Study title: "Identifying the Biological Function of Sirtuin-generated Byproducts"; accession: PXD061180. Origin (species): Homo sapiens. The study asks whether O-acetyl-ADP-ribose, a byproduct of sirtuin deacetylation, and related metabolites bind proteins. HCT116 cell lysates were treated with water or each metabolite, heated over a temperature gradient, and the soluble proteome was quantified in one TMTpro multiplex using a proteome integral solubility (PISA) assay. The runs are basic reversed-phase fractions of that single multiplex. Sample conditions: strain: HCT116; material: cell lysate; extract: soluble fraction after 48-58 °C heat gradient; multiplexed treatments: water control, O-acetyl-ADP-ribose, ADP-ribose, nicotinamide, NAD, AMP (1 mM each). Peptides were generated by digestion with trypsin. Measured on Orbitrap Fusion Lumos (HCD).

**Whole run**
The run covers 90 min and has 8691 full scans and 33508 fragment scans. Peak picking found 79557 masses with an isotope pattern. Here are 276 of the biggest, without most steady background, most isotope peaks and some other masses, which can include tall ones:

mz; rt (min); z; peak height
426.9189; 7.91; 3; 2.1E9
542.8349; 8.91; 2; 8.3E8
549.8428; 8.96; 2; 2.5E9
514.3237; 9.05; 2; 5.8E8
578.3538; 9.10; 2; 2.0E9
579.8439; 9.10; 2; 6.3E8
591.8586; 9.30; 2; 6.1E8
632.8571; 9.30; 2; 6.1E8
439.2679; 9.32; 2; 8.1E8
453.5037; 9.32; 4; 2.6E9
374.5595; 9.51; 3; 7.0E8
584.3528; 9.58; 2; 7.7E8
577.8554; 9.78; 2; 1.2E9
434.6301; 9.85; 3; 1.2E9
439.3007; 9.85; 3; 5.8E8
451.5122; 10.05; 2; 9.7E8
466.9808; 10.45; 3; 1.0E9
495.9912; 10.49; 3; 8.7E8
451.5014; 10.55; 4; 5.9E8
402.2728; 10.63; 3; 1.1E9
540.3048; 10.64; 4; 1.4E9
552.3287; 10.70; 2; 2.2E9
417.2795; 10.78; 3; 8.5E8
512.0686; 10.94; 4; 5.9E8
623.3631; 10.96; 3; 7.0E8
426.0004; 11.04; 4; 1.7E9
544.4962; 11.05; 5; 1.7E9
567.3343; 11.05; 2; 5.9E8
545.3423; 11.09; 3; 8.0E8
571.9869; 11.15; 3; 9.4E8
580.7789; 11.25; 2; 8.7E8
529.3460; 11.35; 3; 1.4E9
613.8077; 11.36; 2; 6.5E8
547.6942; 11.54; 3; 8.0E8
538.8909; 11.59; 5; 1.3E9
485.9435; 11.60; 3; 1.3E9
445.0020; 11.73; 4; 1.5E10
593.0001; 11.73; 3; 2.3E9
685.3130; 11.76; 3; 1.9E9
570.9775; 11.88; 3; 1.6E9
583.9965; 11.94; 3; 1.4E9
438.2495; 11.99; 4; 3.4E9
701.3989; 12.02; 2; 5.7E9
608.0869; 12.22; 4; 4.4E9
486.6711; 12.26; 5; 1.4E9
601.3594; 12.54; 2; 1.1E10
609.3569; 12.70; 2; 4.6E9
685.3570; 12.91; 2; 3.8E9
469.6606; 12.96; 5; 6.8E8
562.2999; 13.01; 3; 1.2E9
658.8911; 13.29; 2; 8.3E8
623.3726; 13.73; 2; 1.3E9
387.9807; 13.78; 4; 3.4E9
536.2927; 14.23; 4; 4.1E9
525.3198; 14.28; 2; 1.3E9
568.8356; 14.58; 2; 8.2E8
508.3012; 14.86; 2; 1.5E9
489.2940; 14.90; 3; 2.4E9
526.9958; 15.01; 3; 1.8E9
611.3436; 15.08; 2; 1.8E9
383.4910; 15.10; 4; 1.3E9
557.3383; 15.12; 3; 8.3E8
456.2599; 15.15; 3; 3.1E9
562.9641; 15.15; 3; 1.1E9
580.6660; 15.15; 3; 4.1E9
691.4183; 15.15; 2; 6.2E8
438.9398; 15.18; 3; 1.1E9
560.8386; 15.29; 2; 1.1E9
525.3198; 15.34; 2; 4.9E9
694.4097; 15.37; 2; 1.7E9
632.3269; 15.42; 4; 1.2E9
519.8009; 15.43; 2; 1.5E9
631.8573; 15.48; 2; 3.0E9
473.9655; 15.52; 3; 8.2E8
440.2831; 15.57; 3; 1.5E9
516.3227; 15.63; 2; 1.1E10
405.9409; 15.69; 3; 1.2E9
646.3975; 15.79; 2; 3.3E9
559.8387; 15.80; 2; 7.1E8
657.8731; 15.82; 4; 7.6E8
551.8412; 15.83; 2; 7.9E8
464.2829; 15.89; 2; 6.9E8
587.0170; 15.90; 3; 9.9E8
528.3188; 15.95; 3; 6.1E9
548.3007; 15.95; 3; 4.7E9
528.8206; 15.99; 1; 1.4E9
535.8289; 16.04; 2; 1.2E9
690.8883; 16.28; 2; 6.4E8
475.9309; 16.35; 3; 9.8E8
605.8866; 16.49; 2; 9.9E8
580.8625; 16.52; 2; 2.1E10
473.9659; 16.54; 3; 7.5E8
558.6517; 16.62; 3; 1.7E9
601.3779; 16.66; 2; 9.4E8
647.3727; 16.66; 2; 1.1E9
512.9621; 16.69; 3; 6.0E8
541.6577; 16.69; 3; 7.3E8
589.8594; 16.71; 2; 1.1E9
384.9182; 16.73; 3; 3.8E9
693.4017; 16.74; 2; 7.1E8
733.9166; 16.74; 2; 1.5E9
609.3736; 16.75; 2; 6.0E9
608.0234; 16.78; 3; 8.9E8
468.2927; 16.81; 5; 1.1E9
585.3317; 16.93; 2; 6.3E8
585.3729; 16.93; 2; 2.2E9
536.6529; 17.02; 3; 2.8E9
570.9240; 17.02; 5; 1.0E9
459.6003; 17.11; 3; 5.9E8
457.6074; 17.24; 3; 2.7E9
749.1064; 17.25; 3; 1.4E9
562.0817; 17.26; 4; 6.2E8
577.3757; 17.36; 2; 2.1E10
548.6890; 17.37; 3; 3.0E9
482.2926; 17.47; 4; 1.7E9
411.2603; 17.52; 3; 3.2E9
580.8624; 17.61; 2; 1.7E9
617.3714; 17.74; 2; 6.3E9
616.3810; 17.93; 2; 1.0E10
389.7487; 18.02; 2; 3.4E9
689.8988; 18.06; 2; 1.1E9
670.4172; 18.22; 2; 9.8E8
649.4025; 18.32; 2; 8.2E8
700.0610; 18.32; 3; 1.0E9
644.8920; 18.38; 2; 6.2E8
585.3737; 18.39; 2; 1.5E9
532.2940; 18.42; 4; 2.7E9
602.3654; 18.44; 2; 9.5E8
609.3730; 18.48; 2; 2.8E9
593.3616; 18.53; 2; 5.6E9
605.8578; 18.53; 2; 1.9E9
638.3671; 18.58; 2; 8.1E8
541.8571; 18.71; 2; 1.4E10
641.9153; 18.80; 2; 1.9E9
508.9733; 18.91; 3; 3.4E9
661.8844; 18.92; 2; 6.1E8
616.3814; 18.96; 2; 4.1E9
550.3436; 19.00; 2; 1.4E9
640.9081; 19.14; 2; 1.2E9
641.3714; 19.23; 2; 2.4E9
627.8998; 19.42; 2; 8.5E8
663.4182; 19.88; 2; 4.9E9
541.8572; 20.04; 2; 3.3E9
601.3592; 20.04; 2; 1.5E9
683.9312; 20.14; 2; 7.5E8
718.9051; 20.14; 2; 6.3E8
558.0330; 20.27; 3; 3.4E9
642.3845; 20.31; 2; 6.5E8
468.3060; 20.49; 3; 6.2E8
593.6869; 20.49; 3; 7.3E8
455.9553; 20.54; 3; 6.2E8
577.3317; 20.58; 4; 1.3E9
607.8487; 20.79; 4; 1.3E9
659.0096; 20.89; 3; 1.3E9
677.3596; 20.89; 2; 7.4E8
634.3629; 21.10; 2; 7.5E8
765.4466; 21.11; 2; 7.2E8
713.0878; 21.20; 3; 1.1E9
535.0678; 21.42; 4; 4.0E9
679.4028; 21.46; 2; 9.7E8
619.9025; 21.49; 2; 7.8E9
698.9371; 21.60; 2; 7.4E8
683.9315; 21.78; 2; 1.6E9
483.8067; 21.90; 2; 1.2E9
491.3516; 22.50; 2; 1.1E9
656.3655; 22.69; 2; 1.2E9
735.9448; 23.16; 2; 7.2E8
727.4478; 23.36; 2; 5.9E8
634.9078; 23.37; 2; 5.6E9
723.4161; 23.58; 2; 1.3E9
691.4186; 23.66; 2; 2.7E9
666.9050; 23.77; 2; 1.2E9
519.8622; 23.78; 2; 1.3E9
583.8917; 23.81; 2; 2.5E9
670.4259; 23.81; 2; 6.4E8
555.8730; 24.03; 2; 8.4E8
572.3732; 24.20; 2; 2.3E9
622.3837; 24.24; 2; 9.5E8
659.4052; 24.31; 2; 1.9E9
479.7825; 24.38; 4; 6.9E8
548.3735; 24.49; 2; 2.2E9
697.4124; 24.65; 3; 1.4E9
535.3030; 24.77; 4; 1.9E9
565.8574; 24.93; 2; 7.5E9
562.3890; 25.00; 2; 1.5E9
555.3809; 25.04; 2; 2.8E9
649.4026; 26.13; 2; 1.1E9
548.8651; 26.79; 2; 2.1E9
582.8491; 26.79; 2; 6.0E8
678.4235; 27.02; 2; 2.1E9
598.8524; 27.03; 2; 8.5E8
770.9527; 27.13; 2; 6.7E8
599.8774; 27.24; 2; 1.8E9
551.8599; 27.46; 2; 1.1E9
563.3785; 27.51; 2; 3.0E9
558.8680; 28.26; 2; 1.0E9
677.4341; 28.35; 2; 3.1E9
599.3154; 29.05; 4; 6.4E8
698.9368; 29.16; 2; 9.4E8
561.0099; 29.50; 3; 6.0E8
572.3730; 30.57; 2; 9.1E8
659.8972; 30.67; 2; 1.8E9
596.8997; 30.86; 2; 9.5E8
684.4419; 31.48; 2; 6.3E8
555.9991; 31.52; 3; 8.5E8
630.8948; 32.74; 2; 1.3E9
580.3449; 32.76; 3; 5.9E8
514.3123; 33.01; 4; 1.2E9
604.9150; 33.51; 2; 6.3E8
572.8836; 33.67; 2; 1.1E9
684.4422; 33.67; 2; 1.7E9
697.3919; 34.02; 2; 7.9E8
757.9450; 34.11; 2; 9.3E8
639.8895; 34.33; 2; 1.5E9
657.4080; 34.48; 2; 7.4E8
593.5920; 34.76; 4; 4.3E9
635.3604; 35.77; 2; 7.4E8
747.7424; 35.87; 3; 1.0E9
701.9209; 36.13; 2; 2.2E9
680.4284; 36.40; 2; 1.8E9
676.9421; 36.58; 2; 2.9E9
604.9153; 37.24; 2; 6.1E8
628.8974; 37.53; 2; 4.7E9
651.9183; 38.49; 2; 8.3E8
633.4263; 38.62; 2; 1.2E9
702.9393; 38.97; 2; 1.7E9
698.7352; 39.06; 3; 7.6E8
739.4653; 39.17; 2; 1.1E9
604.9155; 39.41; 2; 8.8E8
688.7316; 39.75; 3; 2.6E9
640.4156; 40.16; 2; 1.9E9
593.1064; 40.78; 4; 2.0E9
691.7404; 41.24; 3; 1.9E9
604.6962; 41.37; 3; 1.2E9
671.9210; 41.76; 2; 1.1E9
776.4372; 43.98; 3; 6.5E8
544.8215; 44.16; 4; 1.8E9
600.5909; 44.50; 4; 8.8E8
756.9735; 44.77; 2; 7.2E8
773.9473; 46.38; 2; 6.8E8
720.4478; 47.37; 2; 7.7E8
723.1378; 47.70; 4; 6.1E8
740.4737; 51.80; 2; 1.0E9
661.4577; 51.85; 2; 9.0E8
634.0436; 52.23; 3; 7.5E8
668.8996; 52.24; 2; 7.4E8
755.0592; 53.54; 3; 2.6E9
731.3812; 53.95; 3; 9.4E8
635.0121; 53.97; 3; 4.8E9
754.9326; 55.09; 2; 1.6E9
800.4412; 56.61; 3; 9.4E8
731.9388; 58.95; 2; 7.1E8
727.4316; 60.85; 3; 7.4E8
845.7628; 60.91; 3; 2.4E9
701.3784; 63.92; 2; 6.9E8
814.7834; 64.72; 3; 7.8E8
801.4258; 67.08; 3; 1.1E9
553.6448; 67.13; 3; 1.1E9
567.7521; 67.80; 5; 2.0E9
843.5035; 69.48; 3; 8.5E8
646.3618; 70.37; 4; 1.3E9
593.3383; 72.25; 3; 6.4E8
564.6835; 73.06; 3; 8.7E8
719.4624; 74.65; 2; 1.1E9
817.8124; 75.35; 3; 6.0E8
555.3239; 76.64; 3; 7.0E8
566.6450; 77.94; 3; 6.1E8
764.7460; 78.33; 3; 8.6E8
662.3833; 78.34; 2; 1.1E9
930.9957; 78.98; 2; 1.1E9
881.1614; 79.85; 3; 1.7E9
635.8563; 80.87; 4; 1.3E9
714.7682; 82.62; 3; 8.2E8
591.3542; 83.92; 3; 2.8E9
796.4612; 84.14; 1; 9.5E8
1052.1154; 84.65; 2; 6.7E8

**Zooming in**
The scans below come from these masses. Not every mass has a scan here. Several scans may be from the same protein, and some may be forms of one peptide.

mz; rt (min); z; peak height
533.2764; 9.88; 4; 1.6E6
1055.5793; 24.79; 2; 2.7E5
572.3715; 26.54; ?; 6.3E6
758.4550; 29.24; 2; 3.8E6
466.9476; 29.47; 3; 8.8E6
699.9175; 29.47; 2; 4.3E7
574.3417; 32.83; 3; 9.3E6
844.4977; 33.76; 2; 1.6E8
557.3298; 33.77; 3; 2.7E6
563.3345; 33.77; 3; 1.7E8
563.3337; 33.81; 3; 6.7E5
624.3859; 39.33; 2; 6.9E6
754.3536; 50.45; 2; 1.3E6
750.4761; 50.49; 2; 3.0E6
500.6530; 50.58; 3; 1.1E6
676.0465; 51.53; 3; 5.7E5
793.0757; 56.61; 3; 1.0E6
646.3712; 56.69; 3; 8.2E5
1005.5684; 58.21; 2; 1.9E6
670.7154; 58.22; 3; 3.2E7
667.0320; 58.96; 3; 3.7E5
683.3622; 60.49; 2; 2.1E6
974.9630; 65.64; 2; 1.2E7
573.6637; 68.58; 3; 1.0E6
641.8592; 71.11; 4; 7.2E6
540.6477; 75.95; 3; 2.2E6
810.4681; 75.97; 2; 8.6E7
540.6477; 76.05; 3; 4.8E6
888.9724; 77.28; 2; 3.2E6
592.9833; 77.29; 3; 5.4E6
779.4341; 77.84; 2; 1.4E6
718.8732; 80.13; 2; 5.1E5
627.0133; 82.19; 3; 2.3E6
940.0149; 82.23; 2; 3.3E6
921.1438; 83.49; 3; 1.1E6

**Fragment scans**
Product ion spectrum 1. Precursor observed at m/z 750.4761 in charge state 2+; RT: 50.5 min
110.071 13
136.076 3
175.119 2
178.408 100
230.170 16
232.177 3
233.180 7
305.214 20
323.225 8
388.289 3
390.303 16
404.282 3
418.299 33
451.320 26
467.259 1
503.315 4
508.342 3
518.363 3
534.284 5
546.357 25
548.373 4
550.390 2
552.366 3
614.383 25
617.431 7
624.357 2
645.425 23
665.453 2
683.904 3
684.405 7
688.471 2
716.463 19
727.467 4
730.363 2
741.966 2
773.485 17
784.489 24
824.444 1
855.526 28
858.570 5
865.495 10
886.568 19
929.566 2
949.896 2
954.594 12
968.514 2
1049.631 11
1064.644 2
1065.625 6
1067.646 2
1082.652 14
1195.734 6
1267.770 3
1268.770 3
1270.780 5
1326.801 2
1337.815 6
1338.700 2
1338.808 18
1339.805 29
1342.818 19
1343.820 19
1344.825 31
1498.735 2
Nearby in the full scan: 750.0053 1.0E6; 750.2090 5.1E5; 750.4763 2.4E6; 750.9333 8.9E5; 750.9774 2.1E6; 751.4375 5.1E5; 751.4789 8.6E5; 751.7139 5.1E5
Annotation: Y immonium (136.076) | whole tag (305.214) | a1 (390.303) | b1 (418.299) | y1 (451.320) | a2 (518.363) | b2 (546.357) | y2 (614.383) | a3 (617.431) | b3 (645.425) | a4 (688.471) | b4 (716.463) | y3 (727.467) | prec-NH3²⁺ (741.966) | b5 (773.485) | y4 (784.489) | y5 (855.526) | a6 (858.570) | b6 (886.568) | y6 (954.594) | b7 (1049.631) | y7-NH3 (1065.625) | y7 (1082.652)
First choice: (+304.21)-IQVAGIYK(+304.21)
Confidence: 0.99
Competing matches: none close
From: Breast cancer metastasis-suppressor 1 (BRMS1, Q9HCU9)

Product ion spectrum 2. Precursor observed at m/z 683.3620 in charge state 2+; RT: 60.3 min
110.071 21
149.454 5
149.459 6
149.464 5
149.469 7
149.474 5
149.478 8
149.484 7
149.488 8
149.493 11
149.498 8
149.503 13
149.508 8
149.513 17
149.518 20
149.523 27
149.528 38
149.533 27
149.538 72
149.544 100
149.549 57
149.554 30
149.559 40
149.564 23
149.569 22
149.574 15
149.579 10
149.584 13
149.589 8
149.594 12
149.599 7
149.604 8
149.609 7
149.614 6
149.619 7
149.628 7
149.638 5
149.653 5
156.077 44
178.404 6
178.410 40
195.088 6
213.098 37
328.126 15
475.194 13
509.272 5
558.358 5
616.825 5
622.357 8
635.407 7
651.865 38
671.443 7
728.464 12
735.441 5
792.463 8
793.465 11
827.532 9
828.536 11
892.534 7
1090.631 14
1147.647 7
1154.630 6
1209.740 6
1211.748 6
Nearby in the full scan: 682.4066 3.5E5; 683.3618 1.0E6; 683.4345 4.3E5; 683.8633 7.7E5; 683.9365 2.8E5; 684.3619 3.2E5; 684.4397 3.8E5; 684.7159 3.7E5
Annotation: H immonium (110.071) | y1 (156.077) | y2-H2O (195.088) | y2 (213.098) | y3 (328.126) | y4 (475.194) | b2 (509.272) | b3-CH4SO (558.358) | b3 (622.357) | b4-CH4SO (671.443) | b5-CH4SO (728.464) | b4 (735.441) | b5 (792.463) | b6-CH4SO (827.532)
First choice: (+304.21)-GM(+15.99)LLGVFDGH
Confidence: 0.99
Competing matches: none close
From: [Pyruvate dehydrogenase [acetyl-transferring]]-phosphatase 1, mitochondrial (PDP1, Q9P0J1)

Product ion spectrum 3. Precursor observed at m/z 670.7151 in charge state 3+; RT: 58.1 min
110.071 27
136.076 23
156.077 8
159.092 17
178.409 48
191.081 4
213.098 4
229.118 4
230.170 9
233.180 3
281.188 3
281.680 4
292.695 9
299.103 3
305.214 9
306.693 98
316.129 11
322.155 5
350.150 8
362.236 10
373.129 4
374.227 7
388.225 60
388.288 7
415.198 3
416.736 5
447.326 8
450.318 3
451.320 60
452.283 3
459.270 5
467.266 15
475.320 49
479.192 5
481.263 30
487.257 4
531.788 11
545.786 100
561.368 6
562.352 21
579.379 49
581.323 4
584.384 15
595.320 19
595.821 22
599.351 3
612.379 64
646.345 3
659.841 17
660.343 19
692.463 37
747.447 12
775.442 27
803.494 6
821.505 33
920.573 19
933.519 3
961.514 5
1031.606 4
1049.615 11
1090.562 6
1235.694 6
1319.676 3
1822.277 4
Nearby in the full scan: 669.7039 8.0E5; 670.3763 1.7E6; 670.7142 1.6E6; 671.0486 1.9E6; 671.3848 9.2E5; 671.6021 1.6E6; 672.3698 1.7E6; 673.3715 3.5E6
Annotation: H immonium (110.071) | Y immonium (136.076) | W immonium (159.092) | internal EV (229.118) | y2-NH3²⁺ (281.680) | whole tag (305.214) | b3²⁺ (306.693) | internal WE (316.129) | internal YW-CO (322.155) | internal YW (350.150) | b1 (362.236) | b4²⁺ (388.225) | internal WEV (415.198) | a2 (447.326) | y1 (451.320) | b2 (475.320) | internal YWE (479.192) | b5²⁺ (481.263) | b6²⁺ (545.786) | y2-H2O (561.368) | y2-NH3 (562.352) | y2 (579.379) | a3 (584.384) | b7²⁺ (595.320) | b7²⁺+i (595.821) | b3 (612.379) | b8²⁺ (659.841) | b8²⁺+i (660.343) | y3 (692.463) | a4 (747.447) | b4 (775.442) | y4-H2O (803.494) | y4 (821.505) | y5 (920.573) | b5 (961.514) | y6-H2O (1031.606) | y6 (1049.615) | b6 (1090.562) | y7 (1235.694)
First choice: (+304.21)-GIHYWEVELQK(+304.21)
Confidence: 0.99
Competing matches: none close
From: E3 ubiquitin/ISG15 ligase TRIM25 (TRIM25, Q14258)

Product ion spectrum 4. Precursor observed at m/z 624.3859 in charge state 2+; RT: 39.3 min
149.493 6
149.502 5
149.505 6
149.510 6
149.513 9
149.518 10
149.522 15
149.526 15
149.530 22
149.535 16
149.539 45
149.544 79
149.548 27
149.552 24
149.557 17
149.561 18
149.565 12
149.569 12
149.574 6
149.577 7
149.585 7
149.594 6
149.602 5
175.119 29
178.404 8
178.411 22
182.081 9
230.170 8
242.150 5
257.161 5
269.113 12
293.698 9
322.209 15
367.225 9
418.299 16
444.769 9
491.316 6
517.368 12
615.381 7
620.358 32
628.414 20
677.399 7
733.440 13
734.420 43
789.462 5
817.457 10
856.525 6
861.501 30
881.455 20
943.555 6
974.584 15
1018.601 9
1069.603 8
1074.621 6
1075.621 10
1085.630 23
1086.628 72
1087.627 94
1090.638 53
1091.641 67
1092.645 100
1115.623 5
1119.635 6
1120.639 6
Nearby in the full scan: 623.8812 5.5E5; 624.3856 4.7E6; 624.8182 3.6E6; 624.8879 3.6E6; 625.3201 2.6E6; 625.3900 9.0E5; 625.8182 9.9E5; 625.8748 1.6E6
Annotation: y1 (175.119) | y2-NH3 (257.161) | b2 (491.316) | prec-H2O²⁺ (615.381) | b3 (620.358) | y5 (628.414) | b4 (733.440) | y7 (856.525) | b5 (861.501) | b6 (974.584)
First choice: (+304.21)-SVELQLVR
Confidence: 0.90
Competing matches: none close
From: Vacuolar protein sorting-associated protein 26C (VPS26C, O14972)

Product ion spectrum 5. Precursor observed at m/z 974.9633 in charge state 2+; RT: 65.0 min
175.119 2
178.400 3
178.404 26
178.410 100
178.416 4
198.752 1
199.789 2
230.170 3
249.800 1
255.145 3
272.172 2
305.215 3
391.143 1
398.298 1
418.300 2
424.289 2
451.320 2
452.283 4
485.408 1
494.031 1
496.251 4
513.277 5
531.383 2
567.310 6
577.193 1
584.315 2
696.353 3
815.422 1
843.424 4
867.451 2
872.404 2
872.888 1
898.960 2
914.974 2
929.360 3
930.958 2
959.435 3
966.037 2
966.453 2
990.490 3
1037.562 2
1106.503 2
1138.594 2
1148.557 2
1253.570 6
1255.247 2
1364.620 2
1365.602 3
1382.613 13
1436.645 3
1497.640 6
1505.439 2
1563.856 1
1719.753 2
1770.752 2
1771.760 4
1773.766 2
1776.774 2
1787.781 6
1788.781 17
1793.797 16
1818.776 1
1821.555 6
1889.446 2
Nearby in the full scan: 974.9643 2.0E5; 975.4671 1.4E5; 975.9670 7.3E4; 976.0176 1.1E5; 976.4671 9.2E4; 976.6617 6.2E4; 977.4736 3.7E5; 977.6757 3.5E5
Annotation: y1 (175.119) | y2-NH3 (255.145) | y2 (272.172) | whole tag (305.215) | a1 (424.289) | b1 (452.283) | y5-NH3 (496.251) | y5 (513.277) | b2 (567.310) | y6 (584.315) | b3 (696.353) | a4 (815.422) | b4 (843.424) | y9 (872.404) | y10 (959.435) | prec-NH3²⁺ (966.453) | b5 (990.490) | y11 (1106.503) | b7 (1148.557) | y12 (1253.570) | b9 (1365.602) | y13 (1382.613) | b10 (1436.645) | y14 (1497.640)
First choice: (+304.21)-FDEFFSAGC(+57.02)APGSPR
Confidence: 0.99
Competing matches: none close
From: Serotransferrin (TF, Q29443, Bos taurus), a common contaminant

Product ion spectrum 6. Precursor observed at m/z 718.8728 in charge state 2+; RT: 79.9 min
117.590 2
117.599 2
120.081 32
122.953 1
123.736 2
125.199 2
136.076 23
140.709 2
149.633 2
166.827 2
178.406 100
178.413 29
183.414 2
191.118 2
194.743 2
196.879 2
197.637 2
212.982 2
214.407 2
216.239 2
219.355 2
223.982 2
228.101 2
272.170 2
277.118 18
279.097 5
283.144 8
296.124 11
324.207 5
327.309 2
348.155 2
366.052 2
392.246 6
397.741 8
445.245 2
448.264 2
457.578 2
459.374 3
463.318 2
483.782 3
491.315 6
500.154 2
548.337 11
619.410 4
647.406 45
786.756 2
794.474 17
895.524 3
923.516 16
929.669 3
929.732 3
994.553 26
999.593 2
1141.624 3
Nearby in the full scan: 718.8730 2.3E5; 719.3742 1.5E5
Annotation: F immonium (120.081) | Y immonium (136.076) | internal FE (277.118) | y2-NH3 (279.097) | y2 (296.124) | internal FEA (348.155) | b1 (392.246) | a2 (463.318) | b2 (491.315) | b3 (548.337) | a4 (619.410) | b4 (647.406) | b5 (794.474) | a6 (895.524) | b6 (923.516) | b7 (994.553) | b8 (1141.624)
First choice: (+304.21)-SVGVFEAFYN
Confidence: 0.99
Competing matches: none close
From: Vacuolar protein sorting-associated protein 26C (VPS26C, O14972)

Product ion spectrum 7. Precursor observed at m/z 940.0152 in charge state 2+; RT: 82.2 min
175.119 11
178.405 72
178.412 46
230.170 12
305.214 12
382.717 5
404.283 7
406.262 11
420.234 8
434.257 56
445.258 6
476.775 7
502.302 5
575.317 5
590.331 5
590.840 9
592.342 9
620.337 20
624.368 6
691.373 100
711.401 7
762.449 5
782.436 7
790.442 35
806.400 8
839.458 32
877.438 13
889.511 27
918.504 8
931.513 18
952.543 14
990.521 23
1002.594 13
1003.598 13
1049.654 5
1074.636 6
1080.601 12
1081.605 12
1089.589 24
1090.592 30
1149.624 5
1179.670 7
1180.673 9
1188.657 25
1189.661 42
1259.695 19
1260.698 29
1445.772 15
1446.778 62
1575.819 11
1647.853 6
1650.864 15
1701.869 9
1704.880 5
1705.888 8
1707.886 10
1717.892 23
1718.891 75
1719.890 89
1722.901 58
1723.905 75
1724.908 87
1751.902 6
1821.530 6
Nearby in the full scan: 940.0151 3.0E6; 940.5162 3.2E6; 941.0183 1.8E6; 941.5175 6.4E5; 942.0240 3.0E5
Annotation: y1 (175.119) | whole tag (305.214) | a1 (406.262) | b1 (434.257) | y6 (590.331) | a2 (592.342) | b2 (620.337) | b3 (691.373) | a4 (762.449) | b4 (790.442) | y8 (806.400) | y9 (877.438) | b5 (889.511) | y10 (990.521) | b6 (1002.594) | b6+i (1003.598) | y11 (1089.589) | y11+i (1090.592) | b8 (1188.657) | y13 (1259.695) | y13+i (1260.698) | y14 (1445.772)
First choice: (+304.21)-EWAVVLADTAVTSGR
Confidence: 0.99
Competing matches: none close
From: SPRY domain-containing protein 4 (SPRYD4, Q8WW59)

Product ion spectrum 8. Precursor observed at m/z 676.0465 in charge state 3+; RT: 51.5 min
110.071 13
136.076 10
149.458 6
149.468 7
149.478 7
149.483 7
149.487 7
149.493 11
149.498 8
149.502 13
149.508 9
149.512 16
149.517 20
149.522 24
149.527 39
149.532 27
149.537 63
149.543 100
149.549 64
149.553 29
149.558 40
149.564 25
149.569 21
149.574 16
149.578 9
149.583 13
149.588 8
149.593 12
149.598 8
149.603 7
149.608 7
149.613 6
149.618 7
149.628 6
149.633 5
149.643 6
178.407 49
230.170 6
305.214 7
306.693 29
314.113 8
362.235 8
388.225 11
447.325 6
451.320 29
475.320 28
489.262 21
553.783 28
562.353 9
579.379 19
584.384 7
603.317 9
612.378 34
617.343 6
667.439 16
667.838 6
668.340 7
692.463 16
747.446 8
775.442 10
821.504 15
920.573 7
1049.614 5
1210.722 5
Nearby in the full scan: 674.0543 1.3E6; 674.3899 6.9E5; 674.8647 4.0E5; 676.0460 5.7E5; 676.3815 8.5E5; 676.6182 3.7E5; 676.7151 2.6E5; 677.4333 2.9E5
Compared with scan 3, the neutral mass is about 15.99 Da heavier. Recurring here: scan 3's b4, b4²⁺, y1, y2, y3, y4, y5 and y6. Moved by the same mass, divided by the ion's charge: that scan's b5²⁺ to 489.262, b6²⁺ to 553.783, b7²⁺ to 603.317, b8²⁺ to 667.838.
Annotation: H immonium (110.071) | Y immonium (136.076) | whole tag (305.214) | b3²⁺ (306.693) | b1 (362.235) | b4²⁺ (388.225) | a2 (447.325) | y1 (451.320) | b2 (475.320) | b5²⁺ (489.262) | b6²⁺ (553.783) | y2-NH3 (562.353) | y2 (579.379) | a3 (584.384) | b7²⁺ (603.317) | b3 (612.378) | y7-H2O²⁺ (617.343) | b8²⁺ (667.838) | b8²⁺+i (668.340) | y3 (692.463) | a4 (747.446) | b4 (775.442) | y4 (821.504) | y5 (920.573) | y6 (1049.614)
First choice: (+304.21)-GIHYW(+15.99)EVELQK(+304.21)
Confidence: 0.90
Competing matches: none close
From: E3 ubiquitin/ISG15 ligase TRIM25 (TRIM25, Q14258)

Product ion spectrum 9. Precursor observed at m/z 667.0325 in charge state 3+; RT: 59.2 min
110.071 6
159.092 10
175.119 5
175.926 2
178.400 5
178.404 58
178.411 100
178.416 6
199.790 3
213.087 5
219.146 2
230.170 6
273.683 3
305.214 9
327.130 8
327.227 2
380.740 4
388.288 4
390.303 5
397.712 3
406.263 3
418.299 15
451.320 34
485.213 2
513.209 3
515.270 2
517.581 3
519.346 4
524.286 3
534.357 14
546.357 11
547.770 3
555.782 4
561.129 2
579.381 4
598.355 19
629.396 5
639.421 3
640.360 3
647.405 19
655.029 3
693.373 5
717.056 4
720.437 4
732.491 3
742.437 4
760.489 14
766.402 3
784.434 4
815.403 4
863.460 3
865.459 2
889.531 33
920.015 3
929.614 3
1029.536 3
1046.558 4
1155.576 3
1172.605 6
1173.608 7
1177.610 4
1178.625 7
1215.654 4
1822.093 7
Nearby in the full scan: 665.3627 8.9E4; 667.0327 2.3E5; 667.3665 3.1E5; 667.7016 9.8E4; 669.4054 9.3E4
Annotation: W immonium (159.092) | whole tag (305.214) | internal PDN (327.130) | a1 (390.303) | b1 (418.299) | y1 (451.320) | internal PDNW (513.209) | y2-CH4SO (534.357) | b2 (546.357) | y6²⁺ (555.782) | y2 (598.355) | b3-H2O (629.396) | b3 (647.405) | y3-CH4SO (720.437) | a4 (732.491) | b4 (760.489) | y3 (784.434) | b5 (889.531) | y6-CH4SO (1046.558) | b8 (1215.654)
First choice: (+304.21)-IQTLEPDNWM(+15.99)K(+304.21)
Confidence: 0.99
Competing matches: none close
From: Radical S-adenosyl methionine domain-containing protein 1, mitochondrial (RSAD1, Q9HA92)

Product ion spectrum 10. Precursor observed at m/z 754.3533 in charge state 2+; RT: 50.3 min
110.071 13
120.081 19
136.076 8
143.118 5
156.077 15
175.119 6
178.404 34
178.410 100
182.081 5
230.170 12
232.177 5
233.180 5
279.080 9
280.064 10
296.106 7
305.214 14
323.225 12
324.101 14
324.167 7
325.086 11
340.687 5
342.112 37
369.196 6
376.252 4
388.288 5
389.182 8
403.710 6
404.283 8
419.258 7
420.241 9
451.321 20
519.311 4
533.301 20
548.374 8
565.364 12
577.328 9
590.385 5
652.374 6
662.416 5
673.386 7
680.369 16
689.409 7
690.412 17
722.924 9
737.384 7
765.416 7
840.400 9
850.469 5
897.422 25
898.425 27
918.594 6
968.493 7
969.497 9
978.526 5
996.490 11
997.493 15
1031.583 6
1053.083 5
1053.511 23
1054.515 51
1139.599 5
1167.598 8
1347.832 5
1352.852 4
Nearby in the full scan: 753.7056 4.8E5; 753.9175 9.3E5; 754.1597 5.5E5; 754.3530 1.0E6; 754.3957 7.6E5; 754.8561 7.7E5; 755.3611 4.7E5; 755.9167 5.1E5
Annotation: F immonium (120.081) | Y immonium (136.076) | y1 (182.081) | whole tag (305.214) | y2-H2O (324.101) | y2 (342.112) | b1 (419.258) | b2 (533.301) | a3 (652.374) | b3 (680.369) | b4 (840.400) | b5 (897.422) | b5+i (898.425) | a6 (968.493) | a6+i (969.497) | b6 (996.490) | b7 (1053.511)
First choice: (+304.21)-NNFC(+57.02)GVGIC(+57.02)Y
Confidence: 0.99
Competing matches: none close
From: E3 ubiquitin/ISG15 ligase TRIM25 (TRIM25, Q14258)

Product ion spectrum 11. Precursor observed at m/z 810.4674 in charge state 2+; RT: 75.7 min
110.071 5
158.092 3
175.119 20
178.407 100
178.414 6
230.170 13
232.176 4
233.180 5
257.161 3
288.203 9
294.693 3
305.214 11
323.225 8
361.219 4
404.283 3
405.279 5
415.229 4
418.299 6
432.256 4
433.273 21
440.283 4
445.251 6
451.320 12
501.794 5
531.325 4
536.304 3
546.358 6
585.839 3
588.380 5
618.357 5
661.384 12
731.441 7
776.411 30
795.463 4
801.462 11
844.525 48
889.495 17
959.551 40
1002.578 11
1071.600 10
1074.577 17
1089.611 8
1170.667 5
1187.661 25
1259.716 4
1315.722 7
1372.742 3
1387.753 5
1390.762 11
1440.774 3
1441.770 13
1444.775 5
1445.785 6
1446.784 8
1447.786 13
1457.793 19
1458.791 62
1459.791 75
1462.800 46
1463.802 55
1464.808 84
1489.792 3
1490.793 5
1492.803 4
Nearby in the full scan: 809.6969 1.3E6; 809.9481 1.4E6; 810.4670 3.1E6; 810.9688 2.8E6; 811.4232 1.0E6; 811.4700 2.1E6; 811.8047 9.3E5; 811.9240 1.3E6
Annotation: y1-NH3 (158.092) | y1 (175.119) | y2-NH3 (257.161) | whole tag (305.214) | y3 (361.219) | a1 (405.279) | y4-NH3 (415.229) | y4 (432.256) | b1 (433.273) | y5 (531.325) | b2 (546.358) | y6 (618.357) | b3 (661.384) | y7 (731.441) | b4 (776.411) | prec-H2O²⁺ (801.462) | y8 (844.525) | b5 (889.495) | y9 (959.551) | b6 (1002.578) | b7-H2O (1071.600) | y10 (1074.577) | b7 (1089.611) | b8-H2O (1170.667) | y11 (1187.661) | b9 (1259.716)
First choice: (+304.21)-QIDDILSVASVR
Confidence: 0.99
Competing matches: none close
From: Aldo-keto reductase family 1 member A1 (AKR1A1, P14550)

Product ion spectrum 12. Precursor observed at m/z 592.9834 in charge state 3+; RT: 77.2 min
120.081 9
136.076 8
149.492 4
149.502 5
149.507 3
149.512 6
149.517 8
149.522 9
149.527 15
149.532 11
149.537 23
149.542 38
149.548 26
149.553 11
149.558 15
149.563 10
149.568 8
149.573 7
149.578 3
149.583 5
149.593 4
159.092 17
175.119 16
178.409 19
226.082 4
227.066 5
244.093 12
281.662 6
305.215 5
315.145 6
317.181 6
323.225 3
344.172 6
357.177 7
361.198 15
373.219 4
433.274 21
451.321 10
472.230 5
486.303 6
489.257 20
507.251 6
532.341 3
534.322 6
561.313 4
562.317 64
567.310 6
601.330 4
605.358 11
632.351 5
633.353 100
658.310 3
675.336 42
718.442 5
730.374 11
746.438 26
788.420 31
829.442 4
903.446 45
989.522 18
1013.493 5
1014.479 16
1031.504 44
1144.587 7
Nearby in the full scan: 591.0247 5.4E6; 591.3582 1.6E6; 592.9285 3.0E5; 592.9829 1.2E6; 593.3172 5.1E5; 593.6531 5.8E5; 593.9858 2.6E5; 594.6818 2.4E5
Annotation: W immonium (159.092) | y1 (175.119) | internal QD (244.093) | whole tag (305.215) | internal WQ (315.145) | y2-NH3 (344.172) | internal IQD (357.177) | y2 (361.198) | b1 (433.274) | y3-NH3 (472.230) | y3 (489.257) | y7-H2O²⁺ (507.251) | a2 (534.322) | b2 (562.317) | a3 (605.358) | b3 (633.353) | y4-NH3 (658.310) | y4 (675.336) | a4 (718.442) | b4 (746.438) | y5 (788.420) | y6 (903.446) | b6 (989.522) | y7-H2O (1013.493) | y7-NH3 (1014.479) | y7 (1031.504) | y8 (1144.587)
First choice: (+304.21)-QEAIQDLWQWR
Confidence: 0.99
Competing matches: none close
From: Nucleophosmin (NPM1, P06748)

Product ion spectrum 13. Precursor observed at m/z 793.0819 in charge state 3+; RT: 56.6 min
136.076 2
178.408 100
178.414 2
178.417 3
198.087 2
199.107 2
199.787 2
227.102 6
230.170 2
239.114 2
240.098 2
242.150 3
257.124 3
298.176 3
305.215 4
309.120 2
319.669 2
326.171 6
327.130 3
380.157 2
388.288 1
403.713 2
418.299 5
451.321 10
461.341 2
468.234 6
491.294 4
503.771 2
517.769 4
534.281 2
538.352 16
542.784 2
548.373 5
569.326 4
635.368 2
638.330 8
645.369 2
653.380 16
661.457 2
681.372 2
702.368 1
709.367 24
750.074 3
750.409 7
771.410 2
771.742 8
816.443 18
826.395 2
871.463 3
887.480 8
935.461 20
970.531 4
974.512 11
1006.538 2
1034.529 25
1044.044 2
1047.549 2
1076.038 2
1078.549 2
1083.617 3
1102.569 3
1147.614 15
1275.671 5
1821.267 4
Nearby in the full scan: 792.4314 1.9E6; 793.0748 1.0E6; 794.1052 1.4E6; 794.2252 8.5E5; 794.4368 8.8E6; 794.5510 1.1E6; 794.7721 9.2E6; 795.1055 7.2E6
Annotation: Y immonium (136.076) | internal PE-CO (199.107) | internal PE (227.102) | internal IQ (242.150) | internal QQ (257.124) | whole tag (305.215) | internal PEV (326.171) | y1 (451.321) | b1 (491.294) | y2 (538.352) | y7-H2O²⁺ (542.784) | y3-H2O (635.368) | b2 (638.330) | b3-CH4SO (645.369) | y3 (653.380) | a3 (681.372) | b3 (709.367) | y4 (816.443) | b5-CH4SO (871.463) | y5 (887.480) | b5 (935.461) | b6-CH4SO (970.531) | y6 (974.512) | a6 (1006.538) | b6 (1034.529) | b7-CH4SO (1083.617) | y7 (1102.569) | b7 (1147.614) | b8 (1275.671)
First choice: (+304.21)-WM(+15.99)APEVIQQSAYDSK(+304.21)
Confidence: 0.98
Competing matches: none close
From: Serine/threonine-protein kinase 26 (STK26, Q9P289)

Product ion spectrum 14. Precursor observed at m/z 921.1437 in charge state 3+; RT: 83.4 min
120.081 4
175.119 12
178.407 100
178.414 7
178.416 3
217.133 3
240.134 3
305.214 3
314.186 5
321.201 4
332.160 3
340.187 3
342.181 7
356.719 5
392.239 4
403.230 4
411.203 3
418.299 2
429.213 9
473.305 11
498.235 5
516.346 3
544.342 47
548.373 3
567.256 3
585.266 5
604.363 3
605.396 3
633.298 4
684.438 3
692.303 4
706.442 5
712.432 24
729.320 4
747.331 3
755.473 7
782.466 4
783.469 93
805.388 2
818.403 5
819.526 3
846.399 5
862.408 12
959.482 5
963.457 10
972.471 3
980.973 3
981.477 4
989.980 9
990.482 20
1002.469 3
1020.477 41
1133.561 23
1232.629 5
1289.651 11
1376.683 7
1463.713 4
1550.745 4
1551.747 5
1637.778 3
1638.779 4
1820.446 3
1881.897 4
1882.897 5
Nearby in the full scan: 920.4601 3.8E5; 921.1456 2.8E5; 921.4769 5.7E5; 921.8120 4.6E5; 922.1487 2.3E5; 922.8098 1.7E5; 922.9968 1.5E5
Annotation: F immonium (120.081) | y1 (175.119) | internal AAP (240.134) | whole tag (305.214) | internal PFS (332.160) | internal PPF (342.181) | y3 (403.230) | internal PPFS (429.213) | b2 (473.305) | a3 (516.346) | b3 (544.342) | a5 (684.438) | y5 (692.303) | b5 (712.432) | a6 (755.473) | b6 (783.469) | y6 (805.388) | y7 (862.408) | y8 (963.457) | y19-H2O²⁺ (980.973) | y19-H2O²⁺+i (981.477) | y19²⁺ (989.980) | y19²⁺+i (990.482) | y9-H2O (1002.469) | y9 (1020.477) | y10 (1133.561) | y11 (1232.629) | y12 (1289.651) | y13 (1376.683) | y14 (1463.713) | y15 (1550.745) | y15+i (1551.747) | y16 (1637.778) | y16+i (1638.779) | y18 (1881.897) | y18+i (1882.897)
First choice: (+304.21)-PAAPAAPPFSSSSGVLGTGLC(+57.02)ELDR
Confidence: 0.99
Competing matches: none close
From: Transforming growth factor beta-1-induced transcript 1 protein (TGFB1I1, O43294)

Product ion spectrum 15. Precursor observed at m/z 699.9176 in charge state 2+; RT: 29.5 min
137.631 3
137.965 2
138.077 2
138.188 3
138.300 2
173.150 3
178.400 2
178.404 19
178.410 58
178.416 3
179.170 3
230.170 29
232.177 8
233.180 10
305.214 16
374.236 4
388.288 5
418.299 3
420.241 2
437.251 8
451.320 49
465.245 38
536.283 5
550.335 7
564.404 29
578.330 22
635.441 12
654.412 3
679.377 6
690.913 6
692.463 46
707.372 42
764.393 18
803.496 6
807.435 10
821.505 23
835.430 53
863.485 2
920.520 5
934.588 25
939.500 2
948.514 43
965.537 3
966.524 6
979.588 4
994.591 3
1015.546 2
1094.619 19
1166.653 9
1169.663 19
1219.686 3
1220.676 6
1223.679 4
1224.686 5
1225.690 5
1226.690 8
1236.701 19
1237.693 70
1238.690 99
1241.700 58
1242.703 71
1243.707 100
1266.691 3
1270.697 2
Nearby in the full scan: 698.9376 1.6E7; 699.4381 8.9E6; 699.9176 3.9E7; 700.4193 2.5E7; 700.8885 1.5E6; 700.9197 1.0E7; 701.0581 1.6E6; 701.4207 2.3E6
Annotation: whole tag (305.214) | a1 (437.251) | y1 (451.320) | b1 (465.245) | a2 (550.335) | y2 (564.404) | b2 (578.330) | y3 (635.441) | a3 (679.377) | prec-H2O²⁺ (690.913) | y4 (692.463) | b3 (707.372) | b4 (764.393) | y5-H2O (803.496) | a5 (807.435) | y5 (821.505) | b5 (835.430) | a6 (920.520) | y6 (934.588) | b6 (948.514)
First choice: (+304.21)-C(+57.02)LEGALK(+304.21)
Confidence: 0.99
Competing matches: none close
From: Glutamine--fructose-6-phosphate aminotransferase [isomerizing] 1 (GFPT1, Q06210) (or a close relative)

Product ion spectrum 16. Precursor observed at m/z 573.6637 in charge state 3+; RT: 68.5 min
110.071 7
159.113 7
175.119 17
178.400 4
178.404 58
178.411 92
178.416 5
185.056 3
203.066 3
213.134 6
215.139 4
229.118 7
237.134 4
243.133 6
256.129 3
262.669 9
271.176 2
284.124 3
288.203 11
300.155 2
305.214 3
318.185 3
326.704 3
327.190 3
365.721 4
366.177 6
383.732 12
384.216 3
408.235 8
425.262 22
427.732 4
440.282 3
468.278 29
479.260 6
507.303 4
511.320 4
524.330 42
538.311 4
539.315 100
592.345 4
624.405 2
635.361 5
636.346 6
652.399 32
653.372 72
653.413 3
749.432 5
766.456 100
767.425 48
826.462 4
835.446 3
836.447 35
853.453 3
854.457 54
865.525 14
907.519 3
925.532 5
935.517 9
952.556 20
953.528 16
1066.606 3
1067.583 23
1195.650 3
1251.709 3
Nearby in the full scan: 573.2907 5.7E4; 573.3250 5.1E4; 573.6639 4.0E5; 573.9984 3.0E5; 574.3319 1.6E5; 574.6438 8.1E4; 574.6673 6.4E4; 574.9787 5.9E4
Annotation: H immonium (110.071) | y1 (175.119) | internal DS-H2O (185.056) | internal DS (203.066) | y3²⁺ (213.134) | internal LE-CO (215.139) | internal ID (229.118) | internal VH (237.134) | internal LE (243.133) | y4²⁺ (262.669) | y2-NH3 (271.176) | y2 (288.203) | internal AID (300.155) | whole tag (305.214) | y5-H2O²⁺ (318.185) | y5²⁺ (327.190) | internal EVH (366.177) | y6²⁺ (383.732) | y3-NH3 (408.235) | y3 (425.262) | a1 (440.282) | b1 (468.278) | internal LEVH (479.260) | y4-NH3 (507.303) | a2 (511.320) | y4 (524.330) | b2 (539.315) | a3 (624.405) | y5-H2O (635.361) | y5-NH3 (636.346) | b3 (652.399) | y5 (653.372) | y6-NH3 (749.432) | y6 (766.456) | b4 (767.425) | a5 (826.462) | b5-H2O (836.447) | b5 (854.457) | y7 (865.525) | a6 (925.532) | b6-H2O (935.517) | y8 (952.556) | b6 (953.528) | b7 (1066.606) | y9 (1067.583) | b8 (1195.650) | y11 (1251.709)
First choice: (+304.21)-YAIDSVLEVHIR
Confidence: 0.99
Competing matches: none close
From: Intermembrane lipid transfer protein VPS13C (VPS13C, Q709C8)

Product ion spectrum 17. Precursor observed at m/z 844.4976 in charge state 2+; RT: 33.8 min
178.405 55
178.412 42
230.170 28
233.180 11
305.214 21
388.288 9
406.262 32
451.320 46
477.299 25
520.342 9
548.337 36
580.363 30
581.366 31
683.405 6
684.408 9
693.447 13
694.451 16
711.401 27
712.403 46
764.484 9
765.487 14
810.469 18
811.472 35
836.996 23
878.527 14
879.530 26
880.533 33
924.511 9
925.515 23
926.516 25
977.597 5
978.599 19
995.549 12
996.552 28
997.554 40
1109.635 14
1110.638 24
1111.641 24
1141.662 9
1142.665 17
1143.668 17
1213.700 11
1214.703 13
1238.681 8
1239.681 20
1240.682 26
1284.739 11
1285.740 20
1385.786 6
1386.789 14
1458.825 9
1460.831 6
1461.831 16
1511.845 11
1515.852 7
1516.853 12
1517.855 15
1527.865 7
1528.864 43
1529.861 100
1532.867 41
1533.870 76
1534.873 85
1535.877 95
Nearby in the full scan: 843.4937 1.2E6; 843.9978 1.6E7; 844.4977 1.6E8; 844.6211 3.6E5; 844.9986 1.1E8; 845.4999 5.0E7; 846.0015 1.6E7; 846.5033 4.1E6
Annotation: whole tag (305.214) | b1 (406.262) | y1 (451.320) | b2 (477.299) | a3 (520.342) | b3 (548.337) | y2 (580.363) | a4 (683.405) | y3 (693.447) | b4 (711.401) | y4 (764.484) | b5 (810.469) | y5 (878.527) | b6 (924.511) | y6 (977.597) | b7 (995.549)
First choice: (+304.21)-TAAYVNAIEK(+304.21)
Confidence: 0.99
Competing matches: none close
From: Glutamate dehydrogenase 2, mitochondrial (GLUD2, P49448) (or a close relative)

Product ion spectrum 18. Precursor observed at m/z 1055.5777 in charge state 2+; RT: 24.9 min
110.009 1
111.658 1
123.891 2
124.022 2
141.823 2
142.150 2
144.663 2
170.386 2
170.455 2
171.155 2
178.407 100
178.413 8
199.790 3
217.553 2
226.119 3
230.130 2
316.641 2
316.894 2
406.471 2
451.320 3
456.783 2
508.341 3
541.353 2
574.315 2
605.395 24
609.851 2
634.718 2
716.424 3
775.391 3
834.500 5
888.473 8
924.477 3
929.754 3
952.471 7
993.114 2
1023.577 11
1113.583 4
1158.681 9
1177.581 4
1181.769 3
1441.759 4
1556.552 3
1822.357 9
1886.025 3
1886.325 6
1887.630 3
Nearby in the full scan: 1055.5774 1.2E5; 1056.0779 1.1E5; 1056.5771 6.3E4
Annotation: y1 (451.320) | y2 (508.341) | b3-CH4SO (574.315) | y3 (605.395) | y4-NH3 (716.424) | b6-CH4SO (775.391) | y5 (834.500) | b7-CH4SO (888.473) | a7 (924.477) | b7 (952.471) | prec-CH4SO²⁺ (1023.577) | b9-CH4SO (1113.583) | y8 (1158.681) | b9 (1177.581) | b12-CH4SO (1441.759)
First choice: (+304.21)-M(+15.99)ADSGGLPQVTQPGK(+304.21)
Confidence: 0.90
Competing matches: none close
From: Protein NDRG4 (NDRG4, Q9ULP0)

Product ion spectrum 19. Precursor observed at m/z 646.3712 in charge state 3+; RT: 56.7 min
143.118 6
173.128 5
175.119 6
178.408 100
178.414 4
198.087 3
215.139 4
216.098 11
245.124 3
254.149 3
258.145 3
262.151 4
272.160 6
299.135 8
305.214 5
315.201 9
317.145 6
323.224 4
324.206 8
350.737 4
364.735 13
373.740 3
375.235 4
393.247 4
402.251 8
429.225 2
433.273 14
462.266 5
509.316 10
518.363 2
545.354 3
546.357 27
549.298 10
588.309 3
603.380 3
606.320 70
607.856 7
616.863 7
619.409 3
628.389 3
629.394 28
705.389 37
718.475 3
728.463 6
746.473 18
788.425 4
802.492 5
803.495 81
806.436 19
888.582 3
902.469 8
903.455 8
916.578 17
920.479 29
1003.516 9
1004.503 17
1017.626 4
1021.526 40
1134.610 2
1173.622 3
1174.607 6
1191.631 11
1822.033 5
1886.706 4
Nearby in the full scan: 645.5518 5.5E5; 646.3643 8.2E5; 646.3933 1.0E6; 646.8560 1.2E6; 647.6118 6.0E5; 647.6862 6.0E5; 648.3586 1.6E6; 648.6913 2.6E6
Annotation: y1 (175.119) | internal TN-H2O (198.087) | internal LT (215.139) | internal TN (216.098) | y2-NH3 (245.124) | internal GIT-H2O (254.149) | internal TVG (258.145) | y2 (262.151) | internal GIT (272.160) | internal TNT-H2O (299.135) | whole tag (305.214) | internal TNT (317.145) | y3 (375.235) | b2 (433.273) | y4 (462.266) | a3 (518.363) | b3 (546.357) | y5 (549.298) | y6-H2O (588.309) | y6 (606.320) | b4-H2O (629.394) | y7 (705.389) | a5 (718.475) | b5-H2O (728.463) | b5 (746.473) | b6 (803.495) | y8 (806.436) | a7 (888.582) | y9-H2O (902.469) | y9-NH3 (903.455) | b7 (916.578) | y9 (920.479) | y10-H2O (1003.516) | y10-NH3 (1004.503) | b8 (1017.626) | y10 (1021.526) | y11 (1134.610) | y12-H2O (1173.622) | y12-NH3 (1174.607) | y12 (1191.631)
First choice: (+304.21)-GALTVGITNTVGSSISR
Confidence: 0.99
Competing matches: none close
From: Glutamine--fructose-6-phosphate aminotransferase [isomerizing] 1 (GFPT1, Q06210)

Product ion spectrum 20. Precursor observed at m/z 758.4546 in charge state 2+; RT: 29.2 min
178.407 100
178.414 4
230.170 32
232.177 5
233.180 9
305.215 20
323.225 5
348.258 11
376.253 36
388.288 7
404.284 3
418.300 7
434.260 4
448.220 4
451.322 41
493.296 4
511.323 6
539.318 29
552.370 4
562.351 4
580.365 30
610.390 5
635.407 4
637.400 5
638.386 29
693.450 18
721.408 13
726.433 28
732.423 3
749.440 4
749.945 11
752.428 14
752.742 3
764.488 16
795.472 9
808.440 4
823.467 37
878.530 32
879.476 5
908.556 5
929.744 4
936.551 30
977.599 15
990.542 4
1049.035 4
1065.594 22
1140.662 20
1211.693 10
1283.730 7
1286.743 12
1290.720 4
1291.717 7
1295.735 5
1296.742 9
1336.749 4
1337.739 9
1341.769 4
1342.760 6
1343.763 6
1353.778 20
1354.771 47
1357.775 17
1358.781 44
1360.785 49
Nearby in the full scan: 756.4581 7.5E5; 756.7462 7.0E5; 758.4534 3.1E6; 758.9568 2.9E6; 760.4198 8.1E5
Relative to scan 17, this peptide measures about 172.09 Da lighter. The peaks in common include that scan's y1, y2, y3, y4, y5 and y6. Shifted by that mass: that scan's b3 to 376.253 (b1 here), b4 to 539.318 (b2 here), b5 to 638.386 (b3 here), b6 to 752.428 (b4 here), b7 to 823.467 (b5 here).
Annotation: whole tag (305.215) | a1 (348.258) | b1 (376.253) | internal YVNA (448.220) | y1 (451.322) | a2 (511.323) | b2 (539.318) | y2-H2O (562.351) | y2 (580.365) | a3 (610.390) | b3 (638.386) | y3 (693.450) | prec-NH3²⁺ (749.945) | b4 (752.428) | y4 (764.488) | a5 (795.472) | b5 (823.467) | y5 (878.530) | a6 (908.556) | b6 (936.551) | y6 (977.599) | b7 (1065.594) | y7 (1140.662)
First choice: (+304.21)-AYVNAIEK(+304.21)
Confidence: 0.99
Competing matches: none close
From: Glutamate dehydrogenase 2, mitochondrial (GLUD2, P49448) (or a close relative)

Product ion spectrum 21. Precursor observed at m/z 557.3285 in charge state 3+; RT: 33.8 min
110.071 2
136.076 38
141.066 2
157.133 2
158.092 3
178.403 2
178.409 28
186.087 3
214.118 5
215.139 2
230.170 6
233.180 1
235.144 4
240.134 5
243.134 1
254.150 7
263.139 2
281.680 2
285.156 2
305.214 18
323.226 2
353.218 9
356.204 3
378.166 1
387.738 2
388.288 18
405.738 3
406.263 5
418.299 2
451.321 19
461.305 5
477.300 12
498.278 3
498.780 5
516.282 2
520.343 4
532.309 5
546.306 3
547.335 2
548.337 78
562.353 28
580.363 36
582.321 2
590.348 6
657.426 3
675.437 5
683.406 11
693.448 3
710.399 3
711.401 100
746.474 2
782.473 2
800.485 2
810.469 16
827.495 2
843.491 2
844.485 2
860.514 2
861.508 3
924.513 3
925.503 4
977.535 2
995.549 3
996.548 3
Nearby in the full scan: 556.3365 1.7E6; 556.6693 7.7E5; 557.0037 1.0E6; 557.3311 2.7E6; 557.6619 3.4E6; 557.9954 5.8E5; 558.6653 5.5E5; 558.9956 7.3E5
Compared with scan 17, the neutral mass is about 18.02 Da lighter. Shared peaks include scan 17's b1, b2, b3, b4, b5, b6, b7 and y1. Moved by the same mass: that scan's y2 to 562.353, y3 to 675.437, y4 to 746.474, y5 to 860.514.
Annotation: Y immonium (136.076) | internal NA-CO (158.092) | internal NA (186.087) | internal VN (214.118) | internal YV-CO (235.144) | internal YV (263.139) | y2²⁺ (281.680) | internal VNA (285.156) | whole tag (305.214) | b1 (406.263) | y1 (451.321) | b2 (477.300) | a3 (520.343) | b3 (548.337) | y2 (562.353) | y3-H2O (657.426) | y3 (675.437) | a4 (683.406) | b4 (711.401) | y4 (746.474) | a5 (782.473) | b5 (810.469) | y5-NH3 (843.491) | y5 (860.514) | b6 (924.513) | b7-H2O (977.535) | b7 (995.549) | b7+i (996.548)
First choice: (+304.21)-TAAYVNAIE(-18.01)K(+304.21)
Confidence: 0.70
Competing matches: none close
From: Glutamate dehydrogenase 2, mitochondrial (GLUD2, P49448) (or a close relative), if the peptide is right

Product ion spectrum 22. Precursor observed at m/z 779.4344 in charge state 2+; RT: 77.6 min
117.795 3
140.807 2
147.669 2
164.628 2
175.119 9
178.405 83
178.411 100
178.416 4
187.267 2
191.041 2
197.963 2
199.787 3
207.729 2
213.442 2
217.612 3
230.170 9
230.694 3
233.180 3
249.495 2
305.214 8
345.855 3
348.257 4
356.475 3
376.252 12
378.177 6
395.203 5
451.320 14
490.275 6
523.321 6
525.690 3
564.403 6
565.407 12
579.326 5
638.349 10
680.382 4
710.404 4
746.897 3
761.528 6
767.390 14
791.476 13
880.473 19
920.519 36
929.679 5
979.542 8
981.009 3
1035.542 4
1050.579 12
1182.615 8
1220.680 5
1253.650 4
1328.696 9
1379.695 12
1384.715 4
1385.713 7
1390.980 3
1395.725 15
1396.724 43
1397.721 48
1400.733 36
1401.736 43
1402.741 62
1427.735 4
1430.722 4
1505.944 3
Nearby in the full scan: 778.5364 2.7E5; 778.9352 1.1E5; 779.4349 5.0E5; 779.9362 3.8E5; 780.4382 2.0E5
Annotation: y1 (175.119) | whole tag (305.214) | a1 (348.257) | b1 (376.252) | y3-NH3 (378.177) | y3 (395.203) | y4-H2O (490.275) | b2 (523.321) | y5 (579.326) | b3 (638.349) | b4 (767.390) | y7 (791.476) | b5 (880.473) | y8 (920.519) | b6 (979.542) | y9 (1035.542) | b7 (1050.579) | y10 (1182.615) | b9 (1220.680)
First choice: (+304.21)-AFDEIVALGYR
Confidence: 0.99
Competing matches: none close
From: Coatomer subunit delta (ARCN1, P48444)

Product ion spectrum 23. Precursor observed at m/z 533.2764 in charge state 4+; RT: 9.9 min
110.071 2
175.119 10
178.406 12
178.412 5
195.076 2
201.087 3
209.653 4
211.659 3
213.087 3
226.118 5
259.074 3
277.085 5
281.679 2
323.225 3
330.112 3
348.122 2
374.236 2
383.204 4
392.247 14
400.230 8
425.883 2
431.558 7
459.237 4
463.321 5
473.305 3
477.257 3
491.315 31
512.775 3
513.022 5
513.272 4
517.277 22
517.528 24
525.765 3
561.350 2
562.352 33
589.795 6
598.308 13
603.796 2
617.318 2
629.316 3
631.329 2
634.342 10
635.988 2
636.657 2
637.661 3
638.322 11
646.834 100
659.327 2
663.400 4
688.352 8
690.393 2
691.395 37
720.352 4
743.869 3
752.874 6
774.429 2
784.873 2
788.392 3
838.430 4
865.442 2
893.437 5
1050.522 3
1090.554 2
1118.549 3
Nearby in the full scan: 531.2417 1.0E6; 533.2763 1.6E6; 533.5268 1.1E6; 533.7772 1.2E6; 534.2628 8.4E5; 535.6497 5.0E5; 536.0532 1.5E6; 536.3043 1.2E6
Annotation: H immonium (110.071) | y1 (175.119) | internal AE (201.087) | internal PQ (226.118) | internal EM(+15.99)-H2O (259.074) | internal EM(+15.99) (277.085) | internal AEM(+15.99)-H2O (330.112) | internal AEM(+15.99) (348.122) | y3-NH3 (383.204) | b1 (392.247) | y3 (400.230) | y10³⁺ (431.558) | a2 (463.321) | b2-H2O (473.305) | y7²⁺ (477.257) | b2 (491.315) | prec-CH4SO⁴⁺ (517.277) | prec-CH4SO⁴⁺+i (517.528) | y8-NH3²⁺ (525.765) | b3 (562.352) | y9-NH3²⁺ (589.795) | y9²⁺ (598.308) | y5-NH3 (617.318) | y5 (634.342) | y10-NH3²⁺ (638.322) | y10²⁺ (646.834) | internal PQNYR (659.327) | a4 (663.400) | y11-CH4SO²⁺ (688.352) | b4 (691.395) | y11²⁺ (720.352) | y12-CH4SO²⁺ (752.874) | b5-CH4SO (774.429) | y12²⁺ (784.873) | b11-H2O²⁺ (788.392) | b5 (838.430) | y8-NH3 (1050.522)
First choice: (+304.21)-SVAEM(+15.99)PQNYRPHPQR
Confidence: 0.99
Competing matches: none close
From: E3 ubiquitin/ISG15 ligase TRIM25 (TRIM25, Q14258)

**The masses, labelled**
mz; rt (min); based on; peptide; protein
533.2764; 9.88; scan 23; (+304.21)-SVAEM(+15.99)PQNYRPHPQR; TRIM25
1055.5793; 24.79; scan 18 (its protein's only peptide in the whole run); (+304.21)-M(+15.99)ADSGGLPQVTQPGK(+304.21); NDRG4 (rests on one peptide)
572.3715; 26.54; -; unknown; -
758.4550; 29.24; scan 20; (+304.21)-AYVNAIEK(+304.21); GLUD2 (or a close relative)
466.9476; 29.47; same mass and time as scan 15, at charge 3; (+304.21)-C(+57.02)LEGALK(+304.21); GFPT1 (or a close relative)
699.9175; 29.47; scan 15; (+304.21)-C(+57.02)LEGALK(+304.21); GFPT1 (or a close relative)
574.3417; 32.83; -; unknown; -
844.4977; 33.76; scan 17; (+304.21)-TAAYVNAIEK(+304.21); GLUD2 (or a close relative)
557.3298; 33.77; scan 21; (+304.21)-TAAYVNAIE(-18.01)K(+304.21) (uncertain); GLUD2 (or a close relative), if the peptide is right
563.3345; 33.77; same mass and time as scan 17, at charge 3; (+304.21)-TAAYVNAIEK(+304.21); GLUD2 (or a close relative)
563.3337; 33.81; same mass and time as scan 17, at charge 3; (+304.21)-TAAYVNAIEK(+304.21); GLUD2 (or a close relative)
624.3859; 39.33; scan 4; (+304.21)-SVELQLVR; VPS26C
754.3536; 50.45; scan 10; (+304.21)-NNFC(+57.02)GVGIC(+57.02)Y; TRIM25
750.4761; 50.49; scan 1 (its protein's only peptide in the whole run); (+304.21)-IQVAGIYK(+304.21); BRMS1 (rests on one peptide)
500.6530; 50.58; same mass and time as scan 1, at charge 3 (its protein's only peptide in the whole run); (+304.21)-IQVAGIYK(+304.21); BRMS1 (rests on one peptide)
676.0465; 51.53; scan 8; (+304.21)-GIHYW(+15.99)EVELQK(+304.21); TRIM25
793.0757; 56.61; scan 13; (+304.21)-WM(+15.99)APEVIQQSAYDSK(+304.21); STK26
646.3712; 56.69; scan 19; (+304.21)-GALTVGITNTVGSSISR; GFPT1
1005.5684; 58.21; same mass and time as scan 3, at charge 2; (+304.21)-GIHYWEVELQK(+304.21); TRIM25
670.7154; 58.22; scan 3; (+304.21)-GIHYWEVELQK(+304.21); TRIM25
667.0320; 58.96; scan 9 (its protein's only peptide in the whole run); (+304.21)-IQTLEPDNWM(+15.99)K(+304.21); RSAD1 (rests on one peptide)
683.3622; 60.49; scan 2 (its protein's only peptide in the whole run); (+304.21)-GM(+15.99)LLGVFDGH; PDP1 (rests on one peptide)
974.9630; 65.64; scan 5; (+304.21)-FDEFFSAGC(+57.02)APGSPR; TF of Bos taurus, a contaminant
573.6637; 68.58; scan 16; (+304.21)-YAIDSVLEVHIR; VPS13C
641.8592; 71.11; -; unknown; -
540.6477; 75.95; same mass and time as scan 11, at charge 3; (+304.21)-QIDDILSVASVR; AKR1A1
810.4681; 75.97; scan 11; (+304.21)-QIDDILSVASVR; AKR1A1
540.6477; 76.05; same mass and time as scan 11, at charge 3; (+304.21)-QIDDILSVASVR; AKR1A1
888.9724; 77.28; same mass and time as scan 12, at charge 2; (+304.21)-QEAIQDLWQWR; NPM1
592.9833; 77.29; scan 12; (+304.21)-QEAIQDLWQWR; NPM1
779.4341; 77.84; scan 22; (+304.21)-AFDEIVALGYR; ARCN1
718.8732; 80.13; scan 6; (+304.21)-SVGVFEAFYN; VPS26C
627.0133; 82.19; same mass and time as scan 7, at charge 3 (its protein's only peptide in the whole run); (+304.21)-EWAVVLADTAVTSGR; SPRYD4 (rests on one peptide)
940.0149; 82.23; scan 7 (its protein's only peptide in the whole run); (+304.21)-EWAVVLADTAVTSGR; SPRYD4 (rests on one peptide)
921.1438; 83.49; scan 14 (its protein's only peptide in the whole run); (+304.21)-PAAPAAPPFSSSSGVLGTGLC(+57.02)ELDR; TGFB1I1 (rests on one peptide)

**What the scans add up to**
- Scans 3, 8, 10 and 23: 3 peptides of E3 ubiquitin/ISG15 ligase TRIM25 (TRIM25, Q14258). These scans cover residues 480-494 and 510-530 of its 630 residues.
- Scans 4 and 6: 2 peptides of Vacuolar protein sorting-associated protein 26C (VPS26C, O14972). These scans cover residues 55-64 and 208-215 of its 297 residues.
- Scans 15 and 19: 2 peptides of Glutamine--fructose-6-phosphate aminotransferase [isomerizing] 1 (GFPT1, Q06210). These scans cover residues 458-474 and 570-576 of its 699 residues. 1 of the peptides could also come from a close relative.
- Scans 17 and 20: 2 peptides of Glutamate dehydrogenase 2, mitochondrial (GLUD2, P49448). These scans cover residues 536-545 of its 558 residues. Each could also come from a close relative. Scan 21 may belong here too.